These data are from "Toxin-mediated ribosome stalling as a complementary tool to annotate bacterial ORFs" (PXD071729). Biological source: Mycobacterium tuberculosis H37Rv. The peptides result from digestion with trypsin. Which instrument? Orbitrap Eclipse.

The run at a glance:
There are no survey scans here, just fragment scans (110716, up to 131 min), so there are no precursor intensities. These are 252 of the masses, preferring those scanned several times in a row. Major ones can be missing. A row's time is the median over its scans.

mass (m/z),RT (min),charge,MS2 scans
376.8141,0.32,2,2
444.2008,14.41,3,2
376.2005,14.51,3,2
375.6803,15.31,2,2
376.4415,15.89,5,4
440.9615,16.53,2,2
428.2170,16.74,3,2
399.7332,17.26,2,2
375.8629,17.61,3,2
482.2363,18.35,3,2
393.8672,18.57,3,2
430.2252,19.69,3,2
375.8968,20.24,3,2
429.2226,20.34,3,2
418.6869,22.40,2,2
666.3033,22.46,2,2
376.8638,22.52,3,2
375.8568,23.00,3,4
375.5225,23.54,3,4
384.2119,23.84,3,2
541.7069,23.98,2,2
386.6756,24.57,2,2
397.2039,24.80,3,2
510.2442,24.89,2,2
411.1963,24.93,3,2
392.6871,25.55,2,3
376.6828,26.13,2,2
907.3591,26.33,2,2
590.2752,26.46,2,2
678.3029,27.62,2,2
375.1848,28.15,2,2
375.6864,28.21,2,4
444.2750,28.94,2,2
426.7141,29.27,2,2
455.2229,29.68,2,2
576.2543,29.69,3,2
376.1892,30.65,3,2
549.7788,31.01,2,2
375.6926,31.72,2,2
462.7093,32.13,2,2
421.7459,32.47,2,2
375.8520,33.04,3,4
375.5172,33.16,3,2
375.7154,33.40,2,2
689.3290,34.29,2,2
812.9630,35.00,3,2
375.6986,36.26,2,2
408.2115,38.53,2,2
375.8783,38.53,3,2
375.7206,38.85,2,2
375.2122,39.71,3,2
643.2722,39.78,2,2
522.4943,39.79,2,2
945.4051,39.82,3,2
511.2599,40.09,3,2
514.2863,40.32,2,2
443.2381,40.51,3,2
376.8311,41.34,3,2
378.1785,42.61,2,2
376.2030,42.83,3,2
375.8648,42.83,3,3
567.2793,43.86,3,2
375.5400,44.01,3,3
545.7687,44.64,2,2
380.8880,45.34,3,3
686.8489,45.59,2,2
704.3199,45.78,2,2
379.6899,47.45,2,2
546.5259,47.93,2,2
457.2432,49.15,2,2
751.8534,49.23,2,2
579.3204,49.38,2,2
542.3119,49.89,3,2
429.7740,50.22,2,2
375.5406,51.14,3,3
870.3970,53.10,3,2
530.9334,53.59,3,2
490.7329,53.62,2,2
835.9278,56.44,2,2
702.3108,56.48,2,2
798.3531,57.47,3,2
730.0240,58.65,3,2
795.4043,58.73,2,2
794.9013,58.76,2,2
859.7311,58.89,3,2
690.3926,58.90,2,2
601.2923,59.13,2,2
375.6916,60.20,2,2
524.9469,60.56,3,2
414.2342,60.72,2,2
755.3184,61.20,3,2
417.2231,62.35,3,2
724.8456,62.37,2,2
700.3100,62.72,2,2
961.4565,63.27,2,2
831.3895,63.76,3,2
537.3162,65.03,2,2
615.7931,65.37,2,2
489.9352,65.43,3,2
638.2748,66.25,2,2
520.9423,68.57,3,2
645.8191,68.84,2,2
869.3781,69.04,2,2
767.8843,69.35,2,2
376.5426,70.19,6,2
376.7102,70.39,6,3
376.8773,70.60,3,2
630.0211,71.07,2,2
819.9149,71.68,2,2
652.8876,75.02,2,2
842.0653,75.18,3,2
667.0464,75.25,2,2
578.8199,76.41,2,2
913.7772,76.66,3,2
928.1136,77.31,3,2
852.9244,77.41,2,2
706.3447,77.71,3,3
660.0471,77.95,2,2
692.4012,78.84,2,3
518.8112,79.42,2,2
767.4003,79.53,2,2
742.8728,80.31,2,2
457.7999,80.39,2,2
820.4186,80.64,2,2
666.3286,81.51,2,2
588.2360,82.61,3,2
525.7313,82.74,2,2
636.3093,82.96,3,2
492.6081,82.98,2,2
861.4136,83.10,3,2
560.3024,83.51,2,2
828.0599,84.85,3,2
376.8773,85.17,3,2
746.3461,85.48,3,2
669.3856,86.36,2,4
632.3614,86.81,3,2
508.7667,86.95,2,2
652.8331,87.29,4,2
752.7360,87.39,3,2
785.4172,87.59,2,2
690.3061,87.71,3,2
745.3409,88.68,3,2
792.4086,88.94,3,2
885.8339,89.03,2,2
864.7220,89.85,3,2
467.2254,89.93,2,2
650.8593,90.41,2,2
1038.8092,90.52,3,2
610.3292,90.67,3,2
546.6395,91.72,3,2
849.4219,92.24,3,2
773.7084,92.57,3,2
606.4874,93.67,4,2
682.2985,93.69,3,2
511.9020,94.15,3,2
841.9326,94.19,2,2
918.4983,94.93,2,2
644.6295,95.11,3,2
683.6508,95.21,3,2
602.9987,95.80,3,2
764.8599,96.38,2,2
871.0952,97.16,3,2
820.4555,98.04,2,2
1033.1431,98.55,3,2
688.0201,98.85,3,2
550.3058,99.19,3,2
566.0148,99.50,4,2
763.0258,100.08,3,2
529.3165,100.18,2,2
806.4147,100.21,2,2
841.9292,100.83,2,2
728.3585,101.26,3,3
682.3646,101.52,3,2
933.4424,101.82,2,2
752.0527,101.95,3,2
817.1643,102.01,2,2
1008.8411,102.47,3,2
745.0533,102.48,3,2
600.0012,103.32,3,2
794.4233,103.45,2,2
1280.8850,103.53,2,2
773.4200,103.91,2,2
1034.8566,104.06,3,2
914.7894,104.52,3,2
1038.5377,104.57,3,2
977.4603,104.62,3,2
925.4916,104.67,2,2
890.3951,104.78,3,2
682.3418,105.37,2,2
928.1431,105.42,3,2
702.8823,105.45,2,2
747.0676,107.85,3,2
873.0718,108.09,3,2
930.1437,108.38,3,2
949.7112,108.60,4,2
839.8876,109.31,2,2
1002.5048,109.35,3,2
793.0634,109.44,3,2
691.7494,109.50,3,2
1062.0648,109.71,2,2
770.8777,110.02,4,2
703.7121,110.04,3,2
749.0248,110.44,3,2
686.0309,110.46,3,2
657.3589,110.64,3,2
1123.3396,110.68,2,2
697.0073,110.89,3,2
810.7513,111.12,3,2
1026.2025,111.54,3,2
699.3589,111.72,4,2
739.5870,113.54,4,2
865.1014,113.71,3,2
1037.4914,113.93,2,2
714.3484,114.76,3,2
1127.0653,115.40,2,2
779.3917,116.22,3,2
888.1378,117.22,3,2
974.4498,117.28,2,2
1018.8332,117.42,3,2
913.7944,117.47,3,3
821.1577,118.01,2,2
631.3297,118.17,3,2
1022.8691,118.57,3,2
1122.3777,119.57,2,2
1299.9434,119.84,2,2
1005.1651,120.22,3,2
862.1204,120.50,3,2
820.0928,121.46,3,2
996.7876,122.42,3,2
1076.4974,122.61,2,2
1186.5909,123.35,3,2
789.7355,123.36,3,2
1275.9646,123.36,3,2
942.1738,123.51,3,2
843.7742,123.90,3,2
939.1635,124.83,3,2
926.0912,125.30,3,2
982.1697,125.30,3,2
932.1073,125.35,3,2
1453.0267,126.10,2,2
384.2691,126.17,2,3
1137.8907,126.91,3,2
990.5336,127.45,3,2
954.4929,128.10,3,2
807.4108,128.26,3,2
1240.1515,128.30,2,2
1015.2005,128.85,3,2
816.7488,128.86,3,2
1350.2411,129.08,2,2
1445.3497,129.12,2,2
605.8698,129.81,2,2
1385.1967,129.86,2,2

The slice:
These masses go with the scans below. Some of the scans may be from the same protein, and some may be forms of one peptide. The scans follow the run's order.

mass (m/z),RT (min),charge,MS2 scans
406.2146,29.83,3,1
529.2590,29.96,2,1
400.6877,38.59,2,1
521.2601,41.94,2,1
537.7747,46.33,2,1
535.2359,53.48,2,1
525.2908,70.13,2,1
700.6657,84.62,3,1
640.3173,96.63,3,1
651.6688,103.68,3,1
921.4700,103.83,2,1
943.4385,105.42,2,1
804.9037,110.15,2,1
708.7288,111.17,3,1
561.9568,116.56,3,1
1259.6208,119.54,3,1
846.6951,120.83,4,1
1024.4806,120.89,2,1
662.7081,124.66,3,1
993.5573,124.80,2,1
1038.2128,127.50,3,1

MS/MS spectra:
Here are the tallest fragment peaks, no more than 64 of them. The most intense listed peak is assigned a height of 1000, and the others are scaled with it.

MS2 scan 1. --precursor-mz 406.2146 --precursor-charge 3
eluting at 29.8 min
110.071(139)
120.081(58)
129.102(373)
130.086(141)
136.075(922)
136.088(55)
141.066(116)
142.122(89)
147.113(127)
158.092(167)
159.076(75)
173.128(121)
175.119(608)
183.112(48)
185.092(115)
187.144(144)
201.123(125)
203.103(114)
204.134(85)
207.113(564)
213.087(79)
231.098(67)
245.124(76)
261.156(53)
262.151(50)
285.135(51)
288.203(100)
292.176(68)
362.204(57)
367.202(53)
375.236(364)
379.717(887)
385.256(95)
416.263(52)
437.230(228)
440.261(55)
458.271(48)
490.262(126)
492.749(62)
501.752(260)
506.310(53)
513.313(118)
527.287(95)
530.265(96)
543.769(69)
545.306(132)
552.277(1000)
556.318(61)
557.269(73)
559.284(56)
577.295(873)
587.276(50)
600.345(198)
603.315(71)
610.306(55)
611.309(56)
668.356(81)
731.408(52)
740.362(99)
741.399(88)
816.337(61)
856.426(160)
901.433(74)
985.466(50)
First choice: ITEDGREQLR (99%)
From: Conserved protein (Rv1466, O53157)
Ion assignments: y9(2+) (552.277); y6(2+) (379.717); y1 (175.119); y8(2+) (501.752); y7(2+) (437.230); y1-17 (158.092); y7-17 (856.426); a2 (187.144); y4 (545.306); y2 (288.203); y6-17 (741.399); y8-18(2+) (492.749); y3 (416.263); y8-17 (985.466)

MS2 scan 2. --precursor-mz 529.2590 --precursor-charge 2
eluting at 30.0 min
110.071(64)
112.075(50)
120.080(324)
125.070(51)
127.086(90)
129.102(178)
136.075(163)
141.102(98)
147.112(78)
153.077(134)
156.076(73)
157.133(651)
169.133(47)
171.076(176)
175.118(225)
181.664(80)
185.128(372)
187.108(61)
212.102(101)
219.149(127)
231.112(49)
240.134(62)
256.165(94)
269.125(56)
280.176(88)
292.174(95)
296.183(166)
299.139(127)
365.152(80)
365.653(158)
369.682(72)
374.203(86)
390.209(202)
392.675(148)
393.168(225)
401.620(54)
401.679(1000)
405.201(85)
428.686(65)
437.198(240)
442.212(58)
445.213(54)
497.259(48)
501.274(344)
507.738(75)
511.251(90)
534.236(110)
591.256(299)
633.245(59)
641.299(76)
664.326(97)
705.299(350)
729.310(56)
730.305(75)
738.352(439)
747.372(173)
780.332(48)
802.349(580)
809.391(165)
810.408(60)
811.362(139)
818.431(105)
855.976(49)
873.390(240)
First choice: AIAPNGPM[+15.9949]DR (99%)
From: Uncharacterized protein (Rv0756c, P71813)
Ion assignments: y7(2+) (401.679); a2 (157.133); y7 (802.349); y7-64 (738.352); b2 (185.128); y6 (705.299); y5 (591.256); y8 (873.390); y8(2+) (437.198); y1 (175.118); y7-17(2+) (393.168); y8-64 (809.391); y7-18(2+) (392.675); y4 (534.236); internal-PN (212.102); b3 (256.165); y8-64(2+) (405.201); y6-64 (641.299); y7-64(2+) (369.682); y8-17(2+) (428.686); internal-PNG (269.125); prec-64(2+) (497.259)

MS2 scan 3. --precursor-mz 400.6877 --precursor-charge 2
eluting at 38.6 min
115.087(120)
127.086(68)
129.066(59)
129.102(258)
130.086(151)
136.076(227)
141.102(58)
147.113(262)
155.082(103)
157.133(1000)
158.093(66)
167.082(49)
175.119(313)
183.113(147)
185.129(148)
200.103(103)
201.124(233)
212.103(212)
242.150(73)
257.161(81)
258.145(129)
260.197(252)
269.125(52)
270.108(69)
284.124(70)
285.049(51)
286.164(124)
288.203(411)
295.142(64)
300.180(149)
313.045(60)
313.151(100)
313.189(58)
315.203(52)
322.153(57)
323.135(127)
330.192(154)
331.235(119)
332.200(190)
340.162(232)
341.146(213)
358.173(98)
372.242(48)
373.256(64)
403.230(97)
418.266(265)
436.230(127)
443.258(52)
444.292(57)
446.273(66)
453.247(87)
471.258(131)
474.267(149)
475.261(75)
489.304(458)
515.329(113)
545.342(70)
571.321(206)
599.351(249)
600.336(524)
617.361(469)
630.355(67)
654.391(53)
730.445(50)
First choice: SGGYGFGR (90%)
Ion assignments: y1 (175.119); imm. Y (136.076); y4 (436.230); y1-17 (158.093)

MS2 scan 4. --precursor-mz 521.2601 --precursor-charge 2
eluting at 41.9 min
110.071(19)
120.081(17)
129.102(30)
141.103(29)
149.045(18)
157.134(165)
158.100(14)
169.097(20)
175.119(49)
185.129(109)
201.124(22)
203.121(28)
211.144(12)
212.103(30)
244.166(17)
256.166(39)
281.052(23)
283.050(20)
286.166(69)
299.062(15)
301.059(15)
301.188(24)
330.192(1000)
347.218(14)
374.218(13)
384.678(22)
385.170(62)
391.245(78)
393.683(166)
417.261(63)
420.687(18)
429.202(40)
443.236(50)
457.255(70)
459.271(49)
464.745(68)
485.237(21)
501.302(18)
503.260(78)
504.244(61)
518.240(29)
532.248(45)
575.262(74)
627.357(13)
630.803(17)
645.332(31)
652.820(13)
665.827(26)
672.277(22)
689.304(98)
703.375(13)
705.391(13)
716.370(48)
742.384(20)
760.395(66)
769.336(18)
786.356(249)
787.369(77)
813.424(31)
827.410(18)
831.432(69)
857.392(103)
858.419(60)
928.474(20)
Compared with scan 2, the neutral mass is about 16.00 Da lighter. Shared peaks include scan 2's b2, b3 and y1. Moved by the same mass, divided by the ion's charge: scan 2's y4 to 518.240, y5 to 575.262, y6 to 689.304, y7 to 786.356, y7(2+) to 393.683.
First choice: AIAPNGPMDR (99%)
From: Uncharacterized protein (Rv0756c, P71813)
Ion assignments: y7 (786.356); y7(2+) (393.683); a2 (157.134); b2 (185.129); y8 (857.392); y6 (689.304); y5 (575.262); y7-17(2+) (385.170); y1 (175.119); y8(2+) (429.202); b3 (256.166); y4 (518.240); y6-17 (672.277); y7-18(2+) (384.678); y8-17(2+) (420.687); y7-17 (769.336)

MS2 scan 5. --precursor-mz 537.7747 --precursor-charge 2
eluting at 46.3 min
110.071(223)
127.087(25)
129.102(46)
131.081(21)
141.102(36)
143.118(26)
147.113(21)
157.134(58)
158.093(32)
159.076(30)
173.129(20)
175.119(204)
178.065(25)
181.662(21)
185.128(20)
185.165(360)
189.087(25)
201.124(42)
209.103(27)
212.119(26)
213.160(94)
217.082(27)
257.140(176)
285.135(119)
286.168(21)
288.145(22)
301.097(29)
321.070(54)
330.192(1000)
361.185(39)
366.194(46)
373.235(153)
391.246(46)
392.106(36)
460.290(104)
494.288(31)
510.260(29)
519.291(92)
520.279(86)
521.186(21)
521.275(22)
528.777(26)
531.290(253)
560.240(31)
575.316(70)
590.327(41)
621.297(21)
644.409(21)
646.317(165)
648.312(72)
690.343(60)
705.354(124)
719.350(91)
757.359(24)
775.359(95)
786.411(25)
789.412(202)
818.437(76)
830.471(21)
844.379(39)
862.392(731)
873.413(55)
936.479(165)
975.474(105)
First choice: VLSEDGLADR (99%)
From: Uncharacterized protein (Rv0756c, P71813)
Ion assignments: y8 (862.392); a2 (185.165); y5 (531.290); y1 (175.119); y5-18(2+) (257.140); y6 (646.317); y9 (975.474); y7 (775.359); b2 (213.160); y3 (361.185); y8-18 (844.379); y1-17 (158.093)

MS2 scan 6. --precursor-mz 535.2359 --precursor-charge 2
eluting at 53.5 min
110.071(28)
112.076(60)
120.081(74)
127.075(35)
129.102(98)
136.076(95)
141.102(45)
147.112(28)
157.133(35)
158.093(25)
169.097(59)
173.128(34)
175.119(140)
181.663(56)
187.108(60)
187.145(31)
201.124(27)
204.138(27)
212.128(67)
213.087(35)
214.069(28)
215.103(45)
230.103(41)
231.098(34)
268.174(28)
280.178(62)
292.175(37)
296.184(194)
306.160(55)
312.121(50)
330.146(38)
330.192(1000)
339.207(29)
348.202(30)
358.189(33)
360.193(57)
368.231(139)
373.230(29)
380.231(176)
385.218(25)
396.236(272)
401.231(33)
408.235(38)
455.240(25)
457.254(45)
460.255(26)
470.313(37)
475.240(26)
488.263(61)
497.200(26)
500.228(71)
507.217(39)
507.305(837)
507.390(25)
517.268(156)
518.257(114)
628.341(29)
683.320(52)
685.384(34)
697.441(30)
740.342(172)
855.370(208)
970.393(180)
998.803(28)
First choice: VDDGFTEMR (99%)
From: Conserved protein (Rv2548A, I6XEK2)
Ion assignments: y7 (855.370); y8 (970.393); y6 (740.342); y1 (175.119); imm. F (120.081); a2 (187.108); y2 (306.160); y5 (683.320); b3-18 (312.121); b2 (215.103); y1-17 (158.093)

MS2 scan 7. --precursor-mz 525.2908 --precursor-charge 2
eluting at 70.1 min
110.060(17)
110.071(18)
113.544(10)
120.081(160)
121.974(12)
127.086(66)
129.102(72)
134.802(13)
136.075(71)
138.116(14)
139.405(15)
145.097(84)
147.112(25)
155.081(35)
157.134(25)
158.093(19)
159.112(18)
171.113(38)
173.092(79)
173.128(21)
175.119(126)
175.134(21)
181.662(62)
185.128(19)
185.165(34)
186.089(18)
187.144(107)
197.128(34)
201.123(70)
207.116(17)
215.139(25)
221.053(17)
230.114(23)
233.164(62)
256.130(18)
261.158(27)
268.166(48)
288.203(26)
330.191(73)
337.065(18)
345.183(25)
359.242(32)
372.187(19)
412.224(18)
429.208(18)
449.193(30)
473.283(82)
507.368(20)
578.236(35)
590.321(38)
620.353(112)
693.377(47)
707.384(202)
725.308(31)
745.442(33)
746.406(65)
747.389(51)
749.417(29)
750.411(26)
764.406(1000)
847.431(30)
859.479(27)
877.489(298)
First choice: ATIGSFNALR (99%)
From: Conserved protein (Rv2548A, I6XEK2)
Ion assignments: y7 (764.406); y8 (877.489); y6 (707.384); imm. F (120.081); y1 (175.119); y5 (620.353); internal-TI-28 (187.144); a2 (145.097); y4 (473.283); b2 (173.092); b3-18 (268.166); internal-IG (171.113); b2-18 (155.081); internal-TI-18 (197.128); y3 (359.242); y8-18 (859.479); y2 (288.203); internal-TI (215.139); internal-AL-28 (157.134); internal-AL (185.128); y1-17 (158.093); b5-18 (412.224); internal-NA (186.089)

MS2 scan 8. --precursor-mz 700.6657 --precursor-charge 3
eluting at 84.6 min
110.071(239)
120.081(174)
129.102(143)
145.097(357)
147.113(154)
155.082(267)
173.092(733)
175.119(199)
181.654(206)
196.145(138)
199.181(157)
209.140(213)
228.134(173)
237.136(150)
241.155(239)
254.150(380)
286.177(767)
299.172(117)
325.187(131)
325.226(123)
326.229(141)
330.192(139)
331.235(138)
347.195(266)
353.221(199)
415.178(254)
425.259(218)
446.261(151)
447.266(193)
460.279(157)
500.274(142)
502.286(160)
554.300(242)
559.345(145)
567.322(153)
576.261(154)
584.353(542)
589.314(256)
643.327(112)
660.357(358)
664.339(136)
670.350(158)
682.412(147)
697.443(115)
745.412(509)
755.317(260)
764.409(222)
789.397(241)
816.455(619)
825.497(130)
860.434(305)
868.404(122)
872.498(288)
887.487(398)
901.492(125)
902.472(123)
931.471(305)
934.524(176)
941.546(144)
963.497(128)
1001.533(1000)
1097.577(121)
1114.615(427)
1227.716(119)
First choice: NHYPQDIEATAAEASPMVR (99%)
From: Acyl-AMP synthetase (fadD31, I6Y7V6)
Ion assignments: y6 (660.357); y8 (860.434); y9 (931.471); b6 (755.317); y5 (589.314); b3 (415.178); y7 (789.397); imm. H (110.071); y1 (175.119); y4 (502.286); b10-18(2+) (576.261); y13-18(2+) (664.339); b7 (868.404); y6-17 (643.327)
Looks chimeric with: TALLNAAGEVELAK/2 at m/z 700.39, with y1 (147.113); b2 (173.092); b3 (286.177); y3 (331.235); y4 (460.279); y5 (559.345); y7 (745.412); y8 (816.455); y9 (887.487); y10 (1001.533); y11 (1114.615)

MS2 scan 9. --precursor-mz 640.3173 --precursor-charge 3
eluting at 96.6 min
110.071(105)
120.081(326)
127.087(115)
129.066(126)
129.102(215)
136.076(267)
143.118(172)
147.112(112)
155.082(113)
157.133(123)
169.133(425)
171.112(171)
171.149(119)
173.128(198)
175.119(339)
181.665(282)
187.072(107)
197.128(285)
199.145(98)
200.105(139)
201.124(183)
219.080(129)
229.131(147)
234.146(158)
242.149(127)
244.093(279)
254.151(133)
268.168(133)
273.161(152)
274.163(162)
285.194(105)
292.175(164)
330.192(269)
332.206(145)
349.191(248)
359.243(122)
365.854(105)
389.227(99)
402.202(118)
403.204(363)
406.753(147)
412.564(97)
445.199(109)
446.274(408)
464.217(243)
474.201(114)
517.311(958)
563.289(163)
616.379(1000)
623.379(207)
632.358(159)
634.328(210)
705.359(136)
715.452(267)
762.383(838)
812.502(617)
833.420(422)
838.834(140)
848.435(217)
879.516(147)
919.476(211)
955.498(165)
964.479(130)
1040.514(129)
First choice: AGLAAADTGLNMAGAAVDMAK (99%)
From: Uncharacterized protein (Rv0756c, P71813)
Ion assignments: y8 (762.383); y9 (833.420); y3 (349.191); y4 (464.217); y1-18 (129.102); y6 (634.328); y2-17 (201.124); b11 (955.498); y5 (563.289); internal-AGA (200.105); y7 (705.359); b3 (242.149); b2 (129.066); y1 (147.112)

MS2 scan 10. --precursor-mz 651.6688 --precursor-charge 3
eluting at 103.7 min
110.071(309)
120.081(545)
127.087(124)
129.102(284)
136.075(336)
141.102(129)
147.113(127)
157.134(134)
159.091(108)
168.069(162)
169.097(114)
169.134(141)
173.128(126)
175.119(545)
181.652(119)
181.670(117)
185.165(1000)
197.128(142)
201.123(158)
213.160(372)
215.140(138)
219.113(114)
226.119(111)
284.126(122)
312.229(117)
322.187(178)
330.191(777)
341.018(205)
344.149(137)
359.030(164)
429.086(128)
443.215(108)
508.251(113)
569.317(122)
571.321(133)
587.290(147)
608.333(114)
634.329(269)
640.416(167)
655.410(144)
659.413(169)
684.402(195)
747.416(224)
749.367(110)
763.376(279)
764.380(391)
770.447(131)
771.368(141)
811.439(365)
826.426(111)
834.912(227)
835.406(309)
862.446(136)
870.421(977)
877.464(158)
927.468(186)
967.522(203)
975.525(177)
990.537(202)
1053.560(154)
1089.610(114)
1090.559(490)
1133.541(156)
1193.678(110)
First choice: VLAGAADRDVTEFVGEFR at M+1 (70%); alternatively something unlisted (30%)
From: Conserved protein (Rv2548A, I6XEK2), if the peptide is right
Ion assignments: a2 (185.165); y16(2+) (870.421); y1 (175.119); imm. F (120.081); b2 (213.160); y2 (322.187); y4 (508.251); y3(2+) (226.119)

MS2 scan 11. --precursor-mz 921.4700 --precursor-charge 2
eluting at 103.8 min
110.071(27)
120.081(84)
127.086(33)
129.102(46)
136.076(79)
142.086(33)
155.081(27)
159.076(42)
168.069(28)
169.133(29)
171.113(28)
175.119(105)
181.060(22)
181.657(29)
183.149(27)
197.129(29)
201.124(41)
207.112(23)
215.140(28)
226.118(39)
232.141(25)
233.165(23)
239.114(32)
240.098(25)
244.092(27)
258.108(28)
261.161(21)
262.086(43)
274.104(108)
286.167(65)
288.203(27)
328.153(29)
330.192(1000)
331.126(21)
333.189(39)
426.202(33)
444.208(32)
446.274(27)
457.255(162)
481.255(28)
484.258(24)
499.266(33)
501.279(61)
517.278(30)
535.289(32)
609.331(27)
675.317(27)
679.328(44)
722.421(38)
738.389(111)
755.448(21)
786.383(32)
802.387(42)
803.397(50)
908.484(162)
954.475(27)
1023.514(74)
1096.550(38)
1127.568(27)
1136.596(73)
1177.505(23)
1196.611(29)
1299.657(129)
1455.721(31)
First choice: TGDLGVYLDGELYITGR (99%)
From: Acyl-AMP synthetase (fadD31, I6Y7V6)
Ion assignments: y8 (908.484); y11 (1299.657); b3 (274.104); y1 (175.119); imm. Y (136.076); y9 (1023.514); y10 (1136.596); b2 (159.076); y3 (333.189); y6 (722.421); b5-18 (426.202); b5 (444.208); y5 (609.331); y4 (446.274); y2 (232.141)

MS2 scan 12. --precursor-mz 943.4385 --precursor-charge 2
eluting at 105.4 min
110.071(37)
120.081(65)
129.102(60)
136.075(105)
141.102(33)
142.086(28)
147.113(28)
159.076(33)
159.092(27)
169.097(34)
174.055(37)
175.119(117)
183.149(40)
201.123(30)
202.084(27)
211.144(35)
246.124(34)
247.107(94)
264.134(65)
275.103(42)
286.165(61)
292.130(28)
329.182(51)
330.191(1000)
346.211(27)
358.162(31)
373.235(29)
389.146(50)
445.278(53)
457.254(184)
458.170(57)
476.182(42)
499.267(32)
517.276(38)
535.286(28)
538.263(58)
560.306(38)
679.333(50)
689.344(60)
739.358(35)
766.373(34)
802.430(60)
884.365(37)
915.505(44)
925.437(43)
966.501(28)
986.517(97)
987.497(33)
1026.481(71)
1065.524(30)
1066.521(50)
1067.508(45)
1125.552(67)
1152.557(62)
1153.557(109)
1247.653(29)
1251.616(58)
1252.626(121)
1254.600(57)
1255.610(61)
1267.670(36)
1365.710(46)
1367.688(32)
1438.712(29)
First choice: SAAGC[+57.0215]ALEVTWTQFGMR at M+1 (90%)
From: Acyl-AMP synthetase (fadD31, I6Y7V6)
Ion assignments: y1 (175.119); y8 (1026.481); y9 (1125.552); imm. F (120.081); y10 iso1 (1255.610); y10 (1254.600); y7 (925.437); y6 (739.358); b2 (159.076); y11 (1367.688); y12 (1438.712); imm. W (159.092)

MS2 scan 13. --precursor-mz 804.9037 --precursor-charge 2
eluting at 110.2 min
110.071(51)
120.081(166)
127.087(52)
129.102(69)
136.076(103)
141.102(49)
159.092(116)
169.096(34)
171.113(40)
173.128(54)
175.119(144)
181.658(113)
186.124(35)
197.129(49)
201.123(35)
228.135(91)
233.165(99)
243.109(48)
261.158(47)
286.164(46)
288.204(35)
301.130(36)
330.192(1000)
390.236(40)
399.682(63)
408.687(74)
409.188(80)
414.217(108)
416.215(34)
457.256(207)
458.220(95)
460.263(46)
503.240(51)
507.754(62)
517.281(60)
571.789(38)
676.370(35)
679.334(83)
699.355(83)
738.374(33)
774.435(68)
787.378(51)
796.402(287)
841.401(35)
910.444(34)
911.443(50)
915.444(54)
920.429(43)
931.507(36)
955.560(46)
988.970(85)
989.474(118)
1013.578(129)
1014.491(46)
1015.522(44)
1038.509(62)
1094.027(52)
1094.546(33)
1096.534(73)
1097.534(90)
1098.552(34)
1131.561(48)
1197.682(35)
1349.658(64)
First choice: INWVWNPPWGPDK (99%)
From: Conserved protein (Rv1466, O53157)
Ion assignments: y7 (796.402); imm. W (159.092); b3 (414.217); b2 (228.135); y9 iso1 (1097.534); b5 (699.355); y9 (1096.534); y1-18 (129.102); y4 (416.215); b7 (910.444)

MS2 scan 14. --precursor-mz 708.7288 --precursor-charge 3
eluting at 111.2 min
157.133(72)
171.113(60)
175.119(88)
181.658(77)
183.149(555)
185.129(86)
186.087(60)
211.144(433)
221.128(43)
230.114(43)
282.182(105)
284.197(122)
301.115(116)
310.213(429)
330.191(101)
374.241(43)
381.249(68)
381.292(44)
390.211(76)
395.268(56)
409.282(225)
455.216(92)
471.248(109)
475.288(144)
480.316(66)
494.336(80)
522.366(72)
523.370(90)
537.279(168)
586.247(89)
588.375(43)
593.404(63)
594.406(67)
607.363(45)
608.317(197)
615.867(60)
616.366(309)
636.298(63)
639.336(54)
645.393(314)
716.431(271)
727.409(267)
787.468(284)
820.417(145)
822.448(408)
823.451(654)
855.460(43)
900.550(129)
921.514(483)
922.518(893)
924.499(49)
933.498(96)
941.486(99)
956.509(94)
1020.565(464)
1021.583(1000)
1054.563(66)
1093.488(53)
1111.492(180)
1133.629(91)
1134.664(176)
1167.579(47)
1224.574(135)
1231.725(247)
First choice: M[+15.9949]LRPGGVVDLLTQPGGLLDR at M+1 (55%); alternatively something unlisted (45%)
From: Uncharacterized protein (Rv0756c, P71813), if the peptide is right
Ion assignments: y7 (727.409); b9(2+) (471.248); b9 (941.486); y9 (956.509); y1 (175.119); b10 (1054.563); y8 (855.460)

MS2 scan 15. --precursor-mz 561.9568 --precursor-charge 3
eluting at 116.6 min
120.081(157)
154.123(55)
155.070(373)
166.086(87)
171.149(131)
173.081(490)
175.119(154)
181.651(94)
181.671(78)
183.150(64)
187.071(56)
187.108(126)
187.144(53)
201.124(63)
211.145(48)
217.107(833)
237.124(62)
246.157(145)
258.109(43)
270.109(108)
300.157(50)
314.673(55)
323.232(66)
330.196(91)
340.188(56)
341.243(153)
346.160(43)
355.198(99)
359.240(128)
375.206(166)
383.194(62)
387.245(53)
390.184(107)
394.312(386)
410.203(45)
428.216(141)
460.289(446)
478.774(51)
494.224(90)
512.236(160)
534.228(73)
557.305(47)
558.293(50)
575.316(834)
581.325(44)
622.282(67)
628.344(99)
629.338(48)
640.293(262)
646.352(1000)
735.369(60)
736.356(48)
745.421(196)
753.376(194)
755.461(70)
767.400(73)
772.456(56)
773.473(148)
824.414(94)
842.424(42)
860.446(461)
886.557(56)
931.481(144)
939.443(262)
First choice: DGPLEQLADVADTLAR (99%)
From: Uncharacterized protein (Rv0756c, P71813)
Ion assignments: y6 (646.352); y5 (575.316); y8 (860.446); y4 (460.289); b6 (640.293); b9 (939.443); y7 (745.421); b7 (753.376); b5 (512.236); y1 (175.119); y2 (246.157); y9 (931.481); internal-QLAD (428.216); y3 (359.240); b3 (270.109); y6-18 (628.344); a4 (355.198); b8 (824.414); b5-18 (494.224); b6-18 (622.282); internal-PL-28 (183.150); b4 (383.194); b7-18 (735.369); internal-PLE (340.188); internal-AD (187.071); y6-18(2+) (314.673); y5-17 (558.293); internal-LAD (300.157); internal-PL (211.145); b7-17 (736.356); y5-18 (557.305); internal-EQ (258.109)

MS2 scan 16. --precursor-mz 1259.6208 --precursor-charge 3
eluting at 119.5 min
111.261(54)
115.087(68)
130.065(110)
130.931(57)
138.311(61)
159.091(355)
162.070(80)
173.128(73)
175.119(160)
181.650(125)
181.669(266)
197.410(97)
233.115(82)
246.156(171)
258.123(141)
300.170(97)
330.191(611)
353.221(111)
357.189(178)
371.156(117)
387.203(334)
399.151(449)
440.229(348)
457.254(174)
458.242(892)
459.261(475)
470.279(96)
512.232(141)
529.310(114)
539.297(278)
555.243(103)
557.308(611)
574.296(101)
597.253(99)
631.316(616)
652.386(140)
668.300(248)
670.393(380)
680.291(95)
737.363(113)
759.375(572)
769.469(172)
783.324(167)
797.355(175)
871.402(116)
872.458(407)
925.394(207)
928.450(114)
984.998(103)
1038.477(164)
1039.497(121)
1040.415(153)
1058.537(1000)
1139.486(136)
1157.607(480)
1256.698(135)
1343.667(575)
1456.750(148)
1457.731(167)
First choice: SLWAVIVDPDTGPEAGAELPDGEIGEVWLQGDNVAR at M+1 (90%)
From: Acyl-AMP synthetase (fadD31, I6Y7V6)
Ion assignments: y9 (1058.537); b4 (458.242); y6 (631.316); b5 (557.308); y12 (1343.667); y7 (759.375); y10 (1157.607); internal-PDGE (399.151); y8 (872.458); b6 (670.393); imm. W (159.091); b4-18 (440.229); b3 (387.203); b5-18 (539.297); y2 (246.156); y1 (175.119); y13 (1456.750); internal-WA (258.123); internal-PDGEI (512.232); b6-18 (652.386); internal-PDTG (371.156); a5 (529.310); internal-PEAGAE (555.243); y5 (574.296); internal-PDTGPE (597.253); internal-LW (300.170); internal-LWAV (470.279); a2 (173.128)

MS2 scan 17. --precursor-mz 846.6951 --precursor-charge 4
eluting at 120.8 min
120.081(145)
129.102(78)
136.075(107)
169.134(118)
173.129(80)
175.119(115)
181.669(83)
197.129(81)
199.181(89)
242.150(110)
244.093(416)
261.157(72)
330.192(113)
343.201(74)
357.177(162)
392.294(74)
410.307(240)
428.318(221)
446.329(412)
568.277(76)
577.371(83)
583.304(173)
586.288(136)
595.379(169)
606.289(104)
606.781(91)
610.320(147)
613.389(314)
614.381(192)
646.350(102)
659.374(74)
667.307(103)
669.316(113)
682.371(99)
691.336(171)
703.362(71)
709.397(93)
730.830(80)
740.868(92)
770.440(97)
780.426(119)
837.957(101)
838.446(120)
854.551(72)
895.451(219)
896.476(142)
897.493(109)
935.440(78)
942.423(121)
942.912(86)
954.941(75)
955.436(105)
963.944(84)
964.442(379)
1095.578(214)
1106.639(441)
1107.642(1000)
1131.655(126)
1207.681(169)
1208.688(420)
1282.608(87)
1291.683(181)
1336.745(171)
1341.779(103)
First choice: GLPAQGDDVDLSNVVLIIGSEPVSIDAVTTFNK (90%)
From: Acyl-AMP synthetase (fadD31, I6Y7V6)
Ion assignments: y23(2+) (1208.688); y8 (895.451); y10 (1095.578); y12 (1291.683); y5 (610.320); imm. F (120.081); y7 (780.426); y12(2+) (646.350); y6 (709.397); b13 (1282.608); y1-18 (129.102); y2 (261.157)

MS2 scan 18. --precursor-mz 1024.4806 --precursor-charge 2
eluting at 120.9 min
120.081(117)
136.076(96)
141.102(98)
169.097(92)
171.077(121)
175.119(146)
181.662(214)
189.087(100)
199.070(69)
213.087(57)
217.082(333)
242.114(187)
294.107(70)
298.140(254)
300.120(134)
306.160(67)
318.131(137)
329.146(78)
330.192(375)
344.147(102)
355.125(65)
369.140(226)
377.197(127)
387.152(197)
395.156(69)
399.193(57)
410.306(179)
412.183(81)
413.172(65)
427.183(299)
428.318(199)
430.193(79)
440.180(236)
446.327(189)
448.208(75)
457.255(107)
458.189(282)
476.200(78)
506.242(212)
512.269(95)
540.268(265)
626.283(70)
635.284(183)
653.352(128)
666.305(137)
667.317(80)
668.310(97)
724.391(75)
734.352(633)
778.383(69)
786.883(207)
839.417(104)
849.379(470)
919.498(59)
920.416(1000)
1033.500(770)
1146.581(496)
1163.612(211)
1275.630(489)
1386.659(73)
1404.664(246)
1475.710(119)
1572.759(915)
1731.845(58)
First choice: SETSAPAEELLADVEEAMR (99%)
From: Conserved protein (Rv1466, O53157)
Ion assignments: y8 (920.416); y14 (1572.759); y9 (1033.500); y6 (734.352); y10 (1146.581); y11 (1275.630); y7 (849.379); b2 (217.082); internal-PAEE (427.183); b5-18 (458.189); internal-PAEEL (540.268); internal-PAE (298.140); y12 (1404.664); y4 (506.242); y14(2+) (786.883); b4-18 (387.152); y5 (635.284); y1 (175.119); b3 (318.131); b3-18 (300.120); internal-PAEELL (653.352); y3 (377.197); y13 (1475.710); internal-DVE (344.147); a2 (189.087); internal-AP-28 (141.102); internal-AP (169.097); b5 (476.200); a5 (448.208); y12-18 (1386.659); b7-18 (626.283); b2-18 (199.070); y2 (306.160)

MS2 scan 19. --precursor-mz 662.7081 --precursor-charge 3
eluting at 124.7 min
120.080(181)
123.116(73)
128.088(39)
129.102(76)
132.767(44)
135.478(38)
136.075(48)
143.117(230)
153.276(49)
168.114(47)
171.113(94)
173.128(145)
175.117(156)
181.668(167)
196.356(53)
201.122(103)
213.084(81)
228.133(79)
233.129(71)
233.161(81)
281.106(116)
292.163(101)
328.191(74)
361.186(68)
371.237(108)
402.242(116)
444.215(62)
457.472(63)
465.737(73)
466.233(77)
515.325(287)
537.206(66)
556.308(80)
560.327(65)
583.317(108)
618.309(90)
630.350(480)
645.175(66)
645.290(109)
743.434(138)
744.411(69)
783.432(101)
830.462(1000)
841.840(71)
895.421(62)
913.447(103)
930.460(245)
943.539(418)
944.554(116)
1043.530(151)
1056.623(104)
First choice: AVGTNLVQM[+15.9949]ILSIDLLNR (99%)
From: Acyl-AMP synthetase (fadD31, I6Y7V6)
Ion assignments: y7 (830.462); y5 (630.350); y8 (943.539); y4 (515.325); b9 (930.460); a2 (143.117); y1 (175.117); b10 (1043.530); internal-LS-28 (173.128); y6 (743.434); y3 (402.242); y9 (1056.623); internal-LS (201.122); b9-17 (913.447); b8 (783.432); b2 (171.113); b6 (556.308); b3 (228.133)

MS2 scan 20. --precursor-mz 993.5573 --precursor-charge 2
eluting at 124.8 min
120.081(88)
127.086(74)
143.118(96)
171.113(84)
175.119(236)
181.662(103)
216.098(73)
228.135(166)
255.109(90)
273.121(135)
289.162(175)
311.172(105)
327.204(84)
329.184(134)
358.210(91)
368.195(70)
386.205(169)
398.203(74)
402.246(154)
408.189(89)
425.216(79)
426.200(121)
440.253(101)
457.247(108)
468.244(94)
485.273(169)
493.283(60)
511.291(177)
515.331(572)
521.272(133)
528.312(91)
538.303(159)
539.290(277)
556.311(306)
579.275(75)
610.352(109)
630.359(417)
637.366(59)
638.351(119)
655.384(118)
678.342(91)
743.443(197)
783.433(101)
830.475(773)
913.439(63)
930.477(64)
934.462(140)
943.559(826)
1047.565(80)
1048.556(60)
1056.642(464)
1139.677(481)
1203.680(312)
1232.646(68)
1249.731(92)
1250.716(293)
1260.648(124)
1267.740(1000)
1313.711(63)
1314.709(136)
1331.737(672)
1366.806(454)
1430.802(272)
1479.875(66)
Same neutral mass as scan 19, in a different charge state and at about the same time. Recurring here: that scan's y1, y3, y4, y5, y6, y7, y8 and y9.
First choice: AVGTNLVQM[+15.9949]ILSIDLLNR (99%)
From: Acyl-AMP synthetase (fadD31, I6Y7V6)
Ion assignments: y11-64 (1267.740); y8 (943.559); y7 (830.475); y11 (1331.737); y4 (515.331); y10-64 (1139.677); y9 (1056.642); y12-64 (1366.806); y5 (630.359); y10 (1203.680); b6 (556.311); y12 (1430.802); y1 (175.119); y6 (743.443); y2 (289.162); internal-GTNL (386.205); b3 (228.135); b6-18 (538.303); y3 (402.246); y11-17 (1314.709); internal-GTN (273.121); b4 (329.184); b5-17 (426.200); b7-17 (638.351); b7 (655.384); b4-18 (311.172); b8 (783.433); a2 (143.118); a6 (528.312); internal-GTN-18 (255.109); b2 (171.113); internal-NLV (327.204); b5-18 (425.216); internal-TN (216.098); b9 (930.477); b9-17 (913.439); b7-18 (637.366)

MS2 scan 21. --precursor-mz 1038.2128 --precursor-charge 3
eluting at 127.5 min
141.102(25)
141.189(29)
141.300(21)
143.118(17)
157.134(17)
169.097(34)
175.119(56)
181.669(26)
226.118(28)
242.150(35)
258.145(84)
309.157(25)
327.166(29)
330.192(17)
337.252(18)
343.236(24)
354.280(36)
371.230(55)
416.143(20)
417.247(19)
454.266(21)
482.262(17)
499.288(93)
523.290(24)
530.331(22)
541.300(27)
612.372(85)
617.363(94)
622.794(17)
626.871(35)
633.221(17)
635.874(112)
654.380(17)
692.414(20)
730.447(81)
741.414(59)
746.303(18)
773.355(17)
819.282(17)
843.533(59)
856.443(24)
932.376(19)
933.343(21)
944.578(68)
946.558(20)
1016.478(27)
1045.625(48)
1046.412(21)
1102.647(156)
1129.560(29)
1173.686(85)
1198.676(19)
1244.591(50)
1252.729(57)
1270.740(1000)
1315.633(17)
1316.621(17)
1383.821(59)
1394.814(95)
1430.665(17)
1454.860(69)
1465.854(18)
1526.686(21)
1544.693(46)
First choice: SGLLQIEDC[+57.0215]LDADGGIALPAGTTLISLIER at M+1 (99%)
From: Acyl-AMP synthetase (fadD31, I6Y7V6)
Ion assignments: y12 (1270.740); y10 (1102.647); y12(2+) (635.874); y5 (617.363); b5 (499.288); y11 (1173.686); b6 (612.372); b3 (258.145); y6 (730.447); y14 (1454.860); y8 (944.578); b7 (741.414); y7 (843.533); y13 (1383.821); y12-18 (1252.729); y1 (175.119); b4 (371.230); b11 (1244.591); y9 (1045.625); b15 (1544.693); y12-18(2+) (626.871); internal-LQ (242.150); internal-PA (169.097); b10 (1129.560); internal-PAGT (327.166); internal-PAG (226.118); internal-PAGTTL (541.300); b9 (1016.478); internal-PA-28 (141.102); b8 (856.443); a4 (343.236); y4 (530.331); b15-18 (1526.686); y13(2+) (692.414); y3 (417.247); b12 (1315.633); b5-17 (482.262)

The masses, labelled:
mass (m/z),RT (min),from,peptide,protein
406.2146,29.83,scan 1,ITEDGREQLR,Conserved protein (O53157)
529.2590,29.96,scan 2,AIAPNGPM[+15.9949]DR,Uncharacterized protein (P71813)
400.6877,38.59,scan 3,SGGYGFGR,-
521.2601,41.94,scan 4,AIAPNGPMDR,Uncharacterized protein (P71813)
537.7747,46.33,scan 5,VLSEDGLADR,Uncharacterized protein (P71813)
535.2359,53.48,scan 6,VDDGFTEMR,Conserved protein (I6XEK2)
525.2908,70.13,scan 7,ATIGSFNALR,Conserved protein (I6XEK2)
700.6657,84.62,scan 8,NHYPQDIEATAAEASPMVR,fadD31
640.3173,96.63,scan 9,AGLAAADTGLNMAGAAVDMAK,Uncharacterized protein (P71813)
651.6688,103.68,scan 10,VLAGAADRDVTEFVGEFR at M+1 (uncertain),"Conserved protein (I6XEK2), if the peptide is right"
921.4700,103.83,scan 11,TGDLGVYLDGELYITGR,fadD31
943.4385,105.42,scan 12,SAAGC[+57.0215]ALEVTWTQFGMR at M+1,fadD31
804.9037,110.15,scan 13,INWVWNPPWGPDK,Conserved protein (O53157)
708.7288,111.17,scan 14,M[+15.9949]LRPGGVVDLLTQPGGLLDR at M+1 (uncertain),"Uncharacterized protein (P71813), if the peptide is right"
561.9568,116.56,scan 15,DGPLEQLADVADTLAR,Uncharacterized protein (P71813)
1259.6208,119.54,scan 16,SLWAVIVDPDTGPEAGAELPDGEIGEVWLQGDNVAR at M+1,fadD31
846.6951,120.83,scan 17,GLPAQGDDVDLSNVVLIIGSEPVSIDAVTTFNK,fadD31
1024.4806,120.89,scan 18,SETSAPAEELLADVEEAMR,Conserved protein (O53157)
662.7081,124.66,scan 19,AVGTNLVQM[+15.9949]ILSIDLLNR,fadD31
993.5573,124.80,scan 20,AVGTNLVQM[+15.9949]ILSIDLLNR,fadD31
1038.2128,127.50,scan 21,SGLLQIEDC[+57.0215]LDADGGIALPAGTTLISLIER at M+1,fadD31

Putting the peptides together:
- Scans 1, 13 and 18: 3 peptides of Conserved protein (Rv1466, O53157). These scans cover residues 2-20 and 87-109 of its 115 residues.
- Scans 2, 4, 5, 9 and 15: 4 peptides of Uncharacterized protein (Rv0756c, P71813). These scans cover residues 17-37, 81-90, 141-150 and 165-180 of its 241 residues. Scan 14 may belong here too.
- Scans 6 and 7: 2 peptides of Conserved protein (Rv2548A, I6XEK2). These scans cover residues 58-67 and 91-99 of its 124 residues. Scan 10 may belong here too.
- Scans 8, 11, 12, 16, 17, 19, 20 and 21: 7 peptides of Acyl-AMP synthetase (fadD31, I6Y7V6). These scans cover residues 13-42, 61-77, 217-234, 307-339, 410-445, 484-500 and 511-529 of its 620 residues.